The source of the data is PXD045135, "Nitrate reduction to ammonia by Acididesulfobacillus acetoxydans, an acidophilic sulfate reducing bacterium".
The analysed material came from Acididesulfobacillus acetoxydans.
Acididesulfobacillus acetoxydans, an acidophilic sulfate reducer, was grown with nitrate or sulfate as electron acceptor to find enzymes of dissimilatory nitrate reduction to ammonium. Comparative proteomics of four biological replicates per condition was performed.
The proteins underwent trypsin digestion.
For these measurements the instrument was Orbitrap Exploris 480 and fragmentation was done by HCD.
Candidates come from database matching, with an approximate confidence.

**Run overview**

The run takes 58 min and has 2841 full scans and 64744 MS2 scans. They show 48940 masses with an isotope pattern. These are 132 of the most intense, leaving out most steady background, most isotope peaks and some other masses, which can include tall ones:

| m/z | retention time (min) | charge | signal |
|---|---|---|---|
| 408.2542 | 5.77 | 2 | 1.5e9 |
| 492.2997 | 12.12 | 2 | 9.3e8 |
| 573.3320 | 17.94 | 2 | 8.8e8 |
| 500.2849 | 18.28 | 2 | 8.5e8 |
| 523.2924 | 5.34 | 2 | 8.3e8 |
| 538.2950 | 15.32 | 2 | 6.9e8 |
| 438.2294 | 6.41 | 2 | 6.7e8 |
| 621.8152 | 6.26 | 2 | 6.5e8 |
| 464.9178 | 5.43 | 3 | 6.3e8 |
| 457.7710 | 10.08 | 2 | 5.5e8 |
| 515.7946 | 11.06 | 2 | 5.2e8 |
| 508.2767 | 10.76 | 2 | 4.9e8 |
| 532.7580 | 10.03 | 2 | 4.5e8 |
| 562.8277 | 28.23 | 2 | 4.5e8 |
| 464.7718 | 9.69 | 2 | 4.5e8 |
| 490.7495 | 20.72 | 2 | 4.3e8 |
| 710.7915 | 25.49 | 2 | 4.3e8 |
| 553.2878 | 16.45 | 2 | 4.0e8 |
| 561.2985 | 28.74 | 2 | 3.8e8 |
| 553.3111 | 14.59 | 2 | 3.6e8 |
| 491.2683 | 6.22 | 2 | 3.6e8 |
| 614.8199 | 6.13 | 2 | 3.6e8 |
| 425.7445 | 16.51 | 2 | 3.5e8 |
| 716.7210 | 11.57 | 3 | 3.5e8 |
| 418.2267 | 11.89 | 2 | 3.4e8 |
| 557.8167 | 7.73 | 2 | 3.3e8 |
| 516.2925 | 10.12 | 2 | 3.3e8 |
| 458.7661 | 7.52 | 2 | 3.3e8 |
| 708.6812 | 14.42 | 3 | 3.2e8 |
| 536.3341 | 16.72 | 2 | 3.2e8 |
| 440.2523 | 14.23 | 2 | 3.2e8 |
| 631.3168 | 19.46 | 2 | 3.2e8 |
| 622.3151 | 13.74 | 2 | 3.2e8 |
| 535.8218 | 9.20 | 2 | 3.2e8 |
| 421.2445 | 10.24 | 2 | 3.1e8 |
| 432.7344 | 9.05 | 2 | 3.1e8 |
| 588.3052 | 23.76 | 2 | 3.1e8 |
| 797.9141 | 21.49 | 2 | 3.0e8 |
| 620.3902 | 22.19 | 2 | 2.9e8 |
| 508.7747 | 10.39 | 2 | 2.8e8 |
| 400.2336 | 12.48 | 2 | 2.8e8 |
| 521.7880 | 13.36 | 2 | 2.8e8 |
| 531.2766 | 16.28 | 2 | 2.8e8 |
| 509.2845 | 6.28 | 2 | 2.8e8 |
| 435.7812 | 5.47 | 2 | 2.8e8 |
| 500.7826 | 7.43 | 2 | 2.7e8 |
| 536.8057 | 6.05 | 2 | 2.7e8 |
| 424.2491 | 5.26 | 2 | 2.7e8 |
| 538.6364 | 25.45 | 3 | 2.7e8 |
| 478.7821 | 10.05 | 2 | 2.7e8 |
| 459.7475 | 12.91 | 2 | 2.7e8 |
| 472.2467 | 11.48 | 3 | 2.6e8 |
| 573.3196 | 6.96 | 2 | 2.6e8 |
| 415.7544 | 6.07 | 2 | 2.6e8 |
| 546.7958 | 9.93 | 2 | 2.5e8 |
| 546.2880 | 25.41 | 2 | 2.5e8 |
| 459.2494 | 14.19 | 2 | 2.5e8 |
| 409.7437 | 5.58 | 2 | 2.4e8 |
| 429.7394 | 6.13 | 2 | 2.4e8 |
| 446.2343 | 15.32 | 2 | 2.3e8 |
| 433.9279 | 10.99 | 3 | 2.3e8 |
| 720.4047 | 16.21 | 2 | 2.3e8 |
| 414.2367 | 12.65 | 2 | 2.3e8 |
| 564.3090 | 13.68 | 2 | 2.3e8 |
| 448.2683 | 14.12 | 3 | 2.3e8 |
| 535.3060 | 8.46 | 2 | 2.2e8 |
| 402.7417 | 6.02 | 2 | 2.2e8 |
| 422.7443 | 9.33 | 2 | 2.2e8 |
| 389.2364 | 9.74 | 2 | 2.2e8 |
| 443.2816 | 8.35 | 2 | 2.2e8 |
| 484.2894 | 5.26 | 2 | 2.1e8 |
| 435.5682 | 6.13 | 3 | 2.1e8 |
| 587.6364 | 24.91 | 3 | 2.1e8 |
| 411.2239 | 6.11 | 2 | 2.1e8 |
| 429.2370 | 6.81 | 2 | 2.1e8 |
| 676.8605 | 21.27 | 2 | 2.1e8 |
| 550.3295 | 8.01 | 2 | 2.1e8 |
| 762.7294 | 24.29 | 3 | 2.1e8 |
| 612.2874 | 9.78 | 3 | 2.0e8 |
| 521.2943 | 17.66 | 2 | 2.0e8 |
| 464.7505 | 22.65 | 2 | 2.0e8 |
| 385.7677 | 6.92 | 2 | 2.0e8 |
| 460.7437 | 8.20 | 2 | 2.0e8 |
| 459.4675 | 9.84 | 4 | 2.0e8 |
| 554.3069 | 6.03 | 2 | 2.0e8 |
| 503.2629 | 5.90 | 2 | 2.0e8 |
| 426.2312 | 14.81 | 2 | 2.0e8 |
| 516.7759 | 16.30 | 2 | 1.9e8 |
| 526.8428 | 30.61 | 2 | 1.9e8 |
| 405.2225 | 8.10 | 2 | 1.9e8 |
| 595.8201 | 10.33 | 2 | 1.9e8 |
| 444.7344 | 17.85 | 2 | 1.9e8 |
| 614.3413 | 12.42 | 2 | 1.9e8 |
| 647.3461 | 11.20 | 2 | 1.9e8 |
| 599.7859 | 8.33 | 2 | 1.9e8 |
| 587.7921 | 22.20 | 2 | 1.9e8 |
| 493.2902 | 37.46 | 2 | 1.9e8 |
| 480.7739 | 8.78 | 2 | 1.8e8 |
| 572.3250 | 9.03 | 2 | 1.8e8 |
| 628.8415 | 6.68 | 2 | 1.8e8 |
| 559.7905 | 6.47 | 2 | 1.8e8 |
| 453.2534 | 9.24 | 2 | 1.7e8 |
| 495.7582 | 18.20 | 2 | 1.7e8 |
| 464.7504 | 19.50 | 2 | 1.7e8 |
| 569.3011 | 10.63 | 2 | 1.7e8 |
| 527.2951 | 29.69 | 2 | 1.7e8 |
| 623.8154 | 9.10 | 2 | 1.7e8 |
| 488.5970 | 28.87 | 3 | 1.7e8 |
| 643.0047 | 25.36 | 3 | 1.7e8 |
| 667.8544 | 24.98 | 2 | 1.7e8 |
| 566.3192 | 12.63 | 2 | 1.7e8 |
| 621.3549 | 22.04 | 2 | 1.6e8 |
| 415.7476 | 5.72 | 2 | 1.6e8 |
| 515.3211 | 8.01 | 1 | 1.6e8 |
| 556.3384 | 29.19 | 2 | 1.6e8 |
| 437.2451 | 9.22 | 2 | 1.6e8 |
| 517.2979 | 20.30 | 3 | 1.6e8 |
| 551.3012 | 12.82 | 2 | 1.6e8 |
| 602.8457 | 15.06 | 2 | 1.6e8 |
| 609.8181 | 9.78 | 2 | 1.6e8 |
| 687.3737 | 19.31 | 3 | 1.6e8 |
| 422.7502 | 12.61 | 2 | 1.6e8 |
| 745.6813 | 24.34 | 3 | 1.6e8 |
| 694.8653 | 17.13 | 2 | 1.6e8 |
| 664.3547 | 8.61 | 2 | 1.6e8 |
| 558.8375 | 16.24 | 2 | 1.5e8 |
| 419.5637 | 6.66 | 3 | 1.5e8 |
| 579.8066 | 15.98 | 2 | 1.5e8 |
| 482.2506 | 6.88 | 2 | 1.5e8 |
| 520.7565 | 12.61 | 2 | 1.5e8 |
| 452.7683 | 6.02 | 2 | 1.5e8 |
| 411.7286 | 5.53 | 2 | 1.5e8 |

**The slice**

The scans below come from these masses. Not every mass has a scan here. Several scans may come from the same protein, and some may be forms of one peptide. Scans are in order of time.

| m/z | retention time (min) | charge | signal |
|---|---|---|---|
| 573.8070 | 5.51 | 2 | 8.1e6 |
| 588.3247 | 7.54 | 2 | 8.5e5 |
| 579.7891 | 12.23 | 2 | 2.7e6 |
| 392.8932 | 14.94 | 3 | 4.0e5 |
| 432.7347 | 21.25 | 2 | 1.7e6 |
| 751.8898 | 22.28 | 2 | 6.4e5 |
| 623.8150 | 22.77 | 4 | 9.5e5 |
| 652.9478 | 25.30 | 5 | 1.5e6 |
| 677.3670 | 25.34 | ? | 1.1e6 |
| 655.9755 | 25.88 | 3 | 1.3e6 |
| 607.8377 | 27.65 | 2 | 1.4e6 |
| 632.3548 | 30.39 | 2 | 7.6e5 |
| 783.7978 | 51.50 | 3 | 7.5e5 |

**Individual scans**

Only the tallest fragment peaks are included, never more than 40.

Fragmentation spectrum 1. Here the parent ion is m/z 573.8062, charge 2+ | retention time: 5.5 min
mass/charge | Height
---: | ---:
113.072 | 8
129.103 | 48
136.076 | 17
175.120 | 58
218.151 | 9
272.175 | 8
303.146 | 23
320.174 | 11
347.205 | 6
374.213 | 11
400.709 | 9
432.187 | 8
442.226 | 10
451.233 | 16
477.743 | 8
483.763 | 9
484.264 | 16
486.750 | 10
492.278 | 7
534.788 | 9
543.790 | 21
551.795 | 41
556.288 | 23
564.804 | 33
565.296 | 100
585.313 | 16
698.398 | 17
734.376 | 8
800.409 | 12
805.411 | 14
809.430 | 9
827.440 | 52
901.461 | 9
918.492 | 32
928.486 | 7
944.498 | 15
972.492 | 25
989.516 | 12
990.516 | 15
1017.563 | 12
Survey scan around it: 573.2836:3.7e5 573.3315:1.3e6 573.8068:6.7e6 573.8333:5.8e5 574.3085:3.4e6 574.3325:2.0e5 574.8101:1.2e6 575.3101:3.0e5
Peak identities:
175.120 y1 +R
347.205 y3 +TA
484.264 y4 +H
585.313 y5 +T
698.398 y6 +L
827.440 y7 +E
492.278 y8 2+ +R
320.174 b2 +YR
800.409 b6
400.709 b6 2+
901.461 b7 +T
451.233 b7 2+
972.492 b8 +A
486.750 b8 2+
809.430 y7-H2O
483.763 y8-NH3 2+
303.146 b2-NH3
432.187 b3-NH3
442.226 b7-H2O 2+
477.743 b8-H2O 2+
944.498 a8
564.804 precursor-H2O 2+
565.296 precursor-NH3 2+
136.076 Y immonium
Best match: YRELTHTAR
Posterior probability: 90%
From: Carbon monoxide dehydrogenase (DEACI_1305, A0A8S0WZ83)

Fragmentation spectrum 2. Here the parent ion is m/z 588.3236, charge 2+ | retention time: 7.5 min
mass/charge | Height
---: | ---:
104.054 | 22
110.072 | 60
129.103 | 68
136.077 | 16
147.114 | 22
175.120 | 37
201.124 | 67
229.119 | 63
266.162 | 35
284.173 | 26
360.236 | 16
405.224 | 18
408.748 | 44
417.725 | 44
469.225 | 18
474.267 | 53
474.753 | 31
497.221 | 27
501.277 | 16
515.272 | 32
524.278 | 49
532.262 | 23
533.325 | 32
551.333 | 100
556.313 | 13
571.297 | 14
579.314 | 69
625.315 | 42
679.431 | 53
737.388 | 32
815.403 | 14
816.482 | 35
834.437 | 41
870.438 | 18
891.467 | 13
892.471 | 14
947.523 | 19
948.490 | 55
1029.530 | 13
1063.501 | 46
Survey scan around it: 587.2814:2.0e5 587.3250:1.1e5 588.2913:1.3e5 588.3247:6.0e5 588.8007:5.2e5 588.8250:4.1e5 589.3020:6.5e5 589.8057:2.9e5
Peak identities:
147.114 y1 +K
284.173 y2 +H
551.333 y5 +PGL
679.431 y6 +K
816.482 y7 +H
408.748 y7 2+
947.523 y8 +M
474.267 y8 2+
229.119 b2 +DL
497.221 b4 +MH
625.315 b5 +K
892.471 b8 +PGL
1029.530 b9 +H
515.272 b9 2+
129.103 y1-H2O
266.162 y2-H2O
201.124 a2
469.225 a4
579.314 precursor-H2O 2+
405.224 internal PGLH
104.054 M immonium
110.072 H immonium
Best match: DLMHKPGLHK
Posterior probability: 99%
From: Permease family (DEACI_1607, A0A8S0WN22)

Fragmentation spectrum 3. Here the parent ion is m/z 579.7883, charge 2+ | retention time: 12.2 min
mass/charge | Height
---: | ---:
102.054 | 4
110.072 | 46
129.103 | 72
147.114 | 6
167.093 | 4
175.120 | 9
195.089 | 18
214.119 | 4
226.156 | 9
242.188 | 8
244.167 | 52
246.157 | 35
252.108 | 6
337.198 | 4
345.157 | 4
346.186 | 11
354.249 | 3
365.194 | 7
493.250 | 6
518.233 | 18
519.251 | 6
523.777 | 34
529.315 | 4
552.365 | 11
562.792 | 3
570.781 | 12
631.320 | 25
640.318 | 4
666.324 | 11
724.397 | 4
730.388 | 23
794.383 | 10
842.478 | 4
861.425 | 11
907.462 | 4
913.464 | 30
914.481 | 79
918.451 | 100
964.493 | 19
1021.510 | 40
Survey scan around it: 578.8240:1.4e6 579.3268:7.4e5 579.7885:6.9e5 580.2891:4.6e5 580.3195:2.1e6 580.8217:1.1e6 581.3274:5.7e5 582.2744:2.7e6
Peak identities:
175.120 y1 +R
246.157 y2 +A
519.251 y5 +GTD
666.324 y6 +F
794.383 y7 +Q
907.462 y8 +L
964.493 y9 +G
1021.510 y10 +G
195.089 b2 +HG
252.108 b3 +G
365.194 b4 +L
493.250 b5 +Q
640.318 b6 +F
167.093 a2
337.198 a4
570.781 precursor-H2O 2+
110.072 H immonium
Best match: HGGLQFGTDAR
Posterior probability: 99%
From: Dihydroorotate dehydrogenase (pyrD, A0A8S0WQT4)
Probable second peptide in the scan: LKGMVLGDNGR (2+), giving b2 242.188, y3 346.186, y5 518.233, b5 529.315, y6 631.320, y7 730.388, y8 861.425, y9 918.451

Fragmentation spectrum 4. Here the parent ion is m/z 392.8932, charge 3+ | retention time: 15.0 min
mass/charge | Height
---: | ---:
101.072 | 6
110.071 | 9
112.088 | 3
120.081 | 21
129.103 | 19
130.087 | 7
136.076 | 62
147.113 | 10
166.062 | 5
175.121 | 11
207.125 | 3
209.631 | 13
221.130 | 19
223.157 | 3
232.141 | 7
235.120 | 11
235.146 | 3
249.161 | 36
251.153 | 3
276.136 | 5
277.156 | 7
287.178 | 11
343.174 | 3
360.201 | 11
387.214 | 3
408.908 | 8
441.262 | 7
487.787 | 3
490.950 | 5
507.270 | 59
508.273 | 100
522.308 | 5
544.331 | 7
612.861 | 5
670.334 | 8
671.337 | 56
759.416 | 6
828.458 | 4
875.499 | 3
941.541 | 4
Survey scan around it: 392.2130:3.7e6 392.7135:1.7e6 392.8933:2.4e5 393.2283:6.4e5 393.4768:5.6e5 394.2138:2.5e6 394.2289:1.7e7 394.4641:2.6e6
Peak identities:
175.121 y1 +R
209.631 y3 2+ +SR
249.161 b5 2+
759.416 b7 +FD
387.214 precursor-NH3 3+
112.088 R-NH3 immonium
120.081 F immonium
Best match: RLGGIFDSRR
Posterior probability: 85%
Alternatives: something else (15%)
From: siroheme decarboxylase (DEACI_2422, A0A8S0WP75)

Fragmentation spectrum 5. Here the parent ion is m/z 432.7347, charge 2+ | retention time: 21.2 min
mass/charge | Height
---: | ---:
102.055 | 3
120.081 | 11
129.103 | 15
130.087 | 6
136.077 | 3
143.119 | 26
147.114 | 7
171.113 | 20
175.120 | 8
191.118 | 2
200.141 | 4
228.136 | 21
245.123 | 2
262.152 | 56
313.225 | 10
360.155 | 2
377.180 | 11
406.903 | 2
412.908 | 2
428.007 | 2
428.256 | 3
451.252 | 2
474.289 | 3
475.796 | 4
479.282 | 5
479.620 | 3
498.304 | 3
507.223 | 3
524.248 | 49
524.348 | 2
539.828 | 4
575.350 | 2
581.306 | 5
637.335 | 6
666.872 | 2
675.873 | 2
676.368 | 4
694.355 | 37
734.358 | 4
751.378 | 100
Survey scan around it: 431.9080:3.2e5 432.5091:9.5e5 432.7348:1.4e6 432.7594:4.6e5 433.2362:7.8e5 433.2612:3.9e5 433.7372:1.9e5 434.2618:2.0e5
Peak identities:
175.120 y1 +R
262.152 y2 +S
377.180 y3 +D
524.248 y4 +F
637.335 y5 +I
694.355 y6 +G
751.378 y7 +G
171.113 b2 +LG
228.136 b3 +G
245.123 y2-NH3
360.155 y3-NH3
507.223 y4-NH3
734.358 y7-NH3
143.119 a2
200.141 a3
120.081 F immonium
Best match: LGGIFDSR
Posterior probability: 99%
From: siroheme decarboxylase (DEACI_2422, A0A8S0WP75)

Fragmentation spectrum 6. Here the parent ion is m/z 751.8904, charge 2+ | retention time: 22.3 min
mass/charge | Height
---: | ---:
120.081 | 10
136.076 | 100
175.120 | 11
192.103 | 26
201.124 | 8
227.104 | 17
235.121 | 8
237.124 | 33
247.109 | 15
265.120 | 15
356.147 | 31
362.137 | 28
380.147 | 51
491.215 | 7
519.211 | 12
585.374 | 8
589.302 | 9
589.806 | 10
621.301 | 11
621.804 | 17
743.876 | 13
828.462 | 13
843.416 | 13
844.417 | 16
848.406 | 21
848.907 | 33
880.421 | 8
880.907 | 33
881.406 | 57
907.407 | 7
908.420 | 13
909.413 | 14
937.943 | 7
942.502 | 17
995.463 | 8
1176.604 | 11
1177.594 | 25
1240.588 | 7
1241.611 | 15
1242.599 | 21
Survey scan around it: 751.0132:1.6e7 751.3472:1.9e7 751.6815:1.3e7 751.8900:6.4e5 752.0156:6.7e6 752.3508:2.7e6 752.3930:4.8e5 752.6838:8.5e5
Peak identities:
175.120 y1 +R
585.374 y5
828.462 y8 +GGE
942.502 y9 +N
120.081 F immonium
Best match: FNEGLNGGEPLTVR
Posterior probability: 90%
From: ATP-dependent helicase/deoxyribonuclease subunit B (DEACI_2475, A0A8S0XBZ3)

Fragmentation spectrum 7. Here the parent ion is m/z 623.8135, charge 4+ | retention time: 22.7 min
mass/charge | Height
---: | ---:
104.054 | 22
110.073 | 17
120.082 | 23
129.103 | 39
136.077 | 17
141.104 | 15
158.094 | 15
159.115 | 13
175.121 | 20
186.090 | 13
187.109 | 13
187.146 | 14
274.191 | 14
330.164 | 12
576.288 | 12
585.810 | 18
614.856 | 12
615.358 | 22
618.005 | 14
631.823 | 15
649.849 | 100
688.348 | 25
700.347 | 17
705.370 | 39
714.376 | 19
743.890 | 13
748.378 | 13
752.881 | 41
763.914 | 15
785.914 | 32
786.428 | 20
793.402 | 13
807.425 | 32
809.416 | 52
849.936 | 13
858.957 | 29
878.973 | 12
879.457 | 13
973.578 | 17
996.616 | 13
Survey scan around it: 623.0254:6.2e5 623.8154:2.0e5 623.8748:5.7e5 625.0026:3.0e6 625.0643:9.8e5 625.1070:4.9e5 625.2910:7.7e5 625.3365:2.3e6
Peak identities:
649.849 y10 2+
714.376 y11 2+ +E
763.914 y12 2+ +V
807.425 y13 2+ +S
793.402 y20 3+
186.090 b2 +NA
576.288 b5 +YNI
748.378 b7 +TA
129.103 y1-H2O
705.370 y11-H2O 2+
158.094 a2
104.054 M immonium
110.073 H immonium
120.082 F immonium
136.077 Y immonium
Best match: NAYNITAMSVEPEDFHKEIRK
Posterior probability: 90%
From: L-threonine 3-dehydrogenase, mitochondrial (DEACI_1360, A0A8S0XVZ4)

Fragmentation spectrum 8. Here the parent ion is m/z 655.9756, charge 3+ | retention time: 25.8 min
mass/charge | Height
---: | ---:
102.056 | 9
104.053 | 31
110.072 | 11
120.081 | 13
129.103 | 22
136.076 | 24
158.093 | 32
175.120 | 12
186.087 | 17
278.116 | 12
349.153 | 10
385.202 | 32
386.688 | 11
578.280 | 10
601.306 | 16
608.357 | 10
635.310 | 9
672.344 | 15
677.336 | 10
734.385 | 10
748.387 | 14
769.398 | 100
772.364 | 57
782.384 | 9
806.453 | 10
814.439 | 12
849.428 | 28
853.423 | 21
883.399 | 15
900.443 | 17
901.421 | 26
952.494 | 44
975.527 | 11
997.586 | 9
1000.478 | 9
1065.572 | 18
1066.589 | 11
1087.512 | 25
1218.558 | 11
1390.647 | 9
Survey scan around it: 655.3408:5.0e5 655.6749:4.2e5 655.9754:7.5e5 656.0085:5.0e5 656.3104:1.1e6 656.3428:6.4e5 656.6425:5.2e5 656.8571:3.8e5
Peak identities:
772.364 y6
386.688 y6 2+
901.421 y7 +E
1000.478 y8 +V
1087.512 y9 +S
1218.558 y10 +M
1390.647 y12 +TA
186.087 b2 +NA
349.153 b3 +Y
677.336 b6 +NIT
129.103 y1-H2O
883.399 y7-H2O
158.093 a2
278.116 internal YN
102.056 E immonium
104.053 M immonium
110.072 H immonium
120.081 F immonium
136.076 Y immonium
Best match: NAYNITAMSVEPEDFHK
Posterior probability: 99%
From: L-threonine 3-dehydrogenase, mitochondrial (DEACI_1360, A0A8S0XVZ4)
Probable second peptide in the scan: AFPEHSLAVIMPAQSNPR (3+), giving y1 175.120, y5 601.306, y6 672.344, y7 769.398, b7 782.384, b8 853.423, y8 900.443, b9 952.494

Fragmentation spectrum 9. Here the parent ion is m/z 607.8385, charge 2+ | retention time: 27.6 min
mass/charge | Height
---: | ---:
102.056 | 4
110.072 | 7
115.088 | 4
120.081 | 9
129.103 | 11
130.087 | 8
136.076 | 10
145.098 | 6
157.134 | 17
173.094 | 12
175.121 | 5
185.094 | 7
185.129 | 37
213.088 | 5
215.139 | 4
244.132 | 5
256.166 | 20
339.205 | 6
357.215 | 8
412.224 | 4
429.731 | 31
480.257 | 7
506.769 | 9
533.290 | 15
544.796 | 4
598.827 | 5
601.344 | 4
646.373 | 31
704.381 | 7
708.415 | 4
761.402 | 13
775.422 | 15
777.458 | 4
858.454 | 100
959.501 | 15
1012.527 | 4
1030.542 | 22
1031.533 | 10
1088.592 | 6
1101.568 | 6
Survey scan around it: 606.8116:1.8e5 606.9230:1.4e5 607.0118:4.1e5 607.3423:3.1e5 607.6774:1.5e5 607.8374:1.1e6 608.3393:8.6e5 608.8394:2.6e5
Peak identities:
175.121 y1 +R
533.290 y5
646.373 y6 +L
761.402 y7 +D
858.454 y8 +P
429.731 y8 2+
959.501 y9 +T
480.257 y9 2+
1030.542 y10 +A
1101.568 y11 +A
185.129 b2 +LA
256.166 b3 +A
357.215 b4 +T
1012.527 y10-H2O
506.769 y10-H2O 2+
339.205 b4-H2O
157.134 a2
598.827 precursor-H2O 2+
145.098 internal AT-CO
173.094 internal AT
185.094 internal PD-CO
213.088 internal PD
244.132 internal AAT
Best match: LAATPDLGGMLR
Posterior probability: 99%
From: ATP-dependent helicase/deoxyribonuclease subunit B (DEACI_2475, A0A8S0XBZ3)

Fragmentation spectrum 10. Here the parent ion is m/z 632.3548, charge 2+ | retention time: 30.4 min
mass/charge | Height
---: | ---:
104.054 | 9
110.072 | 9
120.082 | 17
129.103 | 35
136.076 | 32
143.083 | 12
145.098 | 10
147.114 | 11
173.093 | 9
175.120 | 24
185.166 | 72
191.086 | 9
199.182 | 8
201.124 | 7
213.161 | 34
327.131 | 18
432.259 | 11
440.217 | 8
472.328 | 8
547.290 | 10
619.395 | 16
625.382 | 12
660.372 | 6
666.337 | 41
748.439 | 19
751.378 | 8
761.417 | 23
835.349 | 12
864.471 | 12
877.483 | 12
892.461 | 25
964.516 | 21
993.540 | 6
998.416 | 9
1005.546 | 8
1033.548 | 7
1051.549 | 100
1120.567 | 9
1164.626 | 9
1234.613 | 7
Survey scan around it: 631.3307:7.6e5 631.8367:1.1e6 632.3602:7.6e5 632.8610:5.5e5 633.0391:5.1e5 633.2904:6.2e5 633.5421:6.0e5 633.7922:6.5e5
Peak identities:
175.120 y1 +R
472.328 y4 +ALL
619.395 y5 +F
748.439 y6 +E
877.483 y7 +E
964.516 y8 +S
1051.549 y9 +S
1164.626 y10 +L
213.161 b2 +VL
185.166 a2
201.124 internal LS
120.082 F immonium
Best match: VLSSEEFALLR
Posterior probability: 99%
From: ATP-dependent helicase/deoxyribonuclease subunit B (DEACI_2475, A0A8S0XBZ3)

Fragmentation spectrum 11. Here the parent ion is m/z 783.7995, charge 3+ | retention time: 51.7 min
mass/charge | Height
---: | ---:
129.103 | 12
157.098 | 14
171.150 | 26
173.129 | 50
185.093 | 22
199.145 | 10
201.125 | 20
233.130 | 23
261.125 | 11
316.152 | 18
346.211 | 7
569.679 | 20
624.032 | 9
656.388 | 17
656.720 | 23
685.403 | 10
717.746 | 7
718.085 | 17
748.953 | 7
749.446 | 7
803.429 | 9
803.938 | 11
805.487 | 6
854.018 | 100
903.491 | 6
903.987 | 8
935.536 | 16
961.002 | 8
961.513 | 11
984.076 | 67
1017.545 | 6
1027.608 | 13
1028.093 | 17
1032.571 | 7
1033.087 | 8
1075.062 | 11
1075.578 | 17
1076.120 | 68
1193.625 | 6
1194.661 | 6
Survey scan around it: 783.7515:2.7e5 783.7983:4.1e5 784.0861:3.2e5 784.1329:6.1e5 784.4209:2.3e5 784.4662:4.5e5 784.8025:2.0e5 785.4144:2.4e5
Peak identities:
748.953 y13 2+
805.487 y14 2+ +L
854.018 y15 2+ +P
984.076 y17 2+ +PY
1076.120 y19 2+ +PS
717.746 y19 3+
199.145 b2 +VV
171.150 a2
157.098 internal PS-CO
185.093 internal PS
233.130 internal PY-CO
261.125 internal PY
Best match: VVPSPYPLEIIELGIVDRLAR
Posterior probability: 90%
From: Carbamate kinase (DEACI_0288, A0A8S0XD03)

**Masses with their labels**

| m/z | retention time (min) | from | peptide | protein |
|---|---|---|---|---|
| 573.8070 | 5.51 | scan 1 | YRELTHTAR | Carbon monoxide dehydrogenase (A0A8S0WZ83) |
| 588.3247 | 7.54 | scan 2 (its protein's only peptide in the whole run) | DLMHKPGLHK | Permease family (A0A8S0WN22) (rests on one peptide) |
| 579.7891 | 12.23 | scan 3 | HGGLQFGTDAR | pyrD |
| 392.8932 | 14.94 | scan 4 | RLGGIFDSRR | siroheme decarboxylase (A0A8S0WP75) |
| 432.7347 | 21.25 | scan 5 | LGGIFDSR | siroheme decarboxylase (A0A8S0WP75) |
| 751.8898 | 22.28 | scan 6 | FNEGLNGGEPLTVR | ATP-dependent helicase/deoxyribonuclease subunit B (A0A8S0XBZ3) |
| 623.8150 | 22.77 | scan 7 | NAYNITAMSVEPEDFHKEIRK | L-threonine 3-dehydrogenase, mitochondrial (A0A8S0XVZ4) |
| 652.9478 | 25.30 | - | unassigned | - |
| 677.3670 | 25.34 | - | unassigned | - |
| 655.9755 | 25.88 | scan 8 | NAYNITAMSVEPEDFHK | L-threonine 3-dehydrogenase, mitochondrial (A0A8S0XVZ4) |
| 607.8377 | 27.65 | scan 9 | LAATPDLGGMLR | ATP-dependent helicase/deoxyribonuclease subunit B (A0A8S0XBZ3) |
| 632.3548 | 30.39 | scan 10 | VLSSEEFALLR | ATP-dependent helicase/deoxyribonuclease subunit B (A0A8S0XBZ3) |
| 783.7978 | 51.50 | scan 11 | VVPSPYPLEIIELGIVDRLAR | Carbamate kinase (A0A8S0XD03) |

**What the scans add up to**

- Scans 4 and 5: 2 peptides of siroheme decarboxylase (DEACI_2422, A0A8S0WP75). These scans cover residues 52-61 of its 352 residues.
- Scans 6, 9 and 10: 3 peptides of ATP-dependent helicase/deoxyribonuclease subunit B (DEACI_2475, A0A8S0XBZ3). These scans cover residues 51-62, 482-495 and 1080-1090 of its 1182 residues.
- Scans 7 and 8: 2 peptides of L-threonine 3-dehydrogenase, mitochondrial (DEACI_1360, A0A8S0XVZ4). These scans cover residues 237-257 of its 319 residues.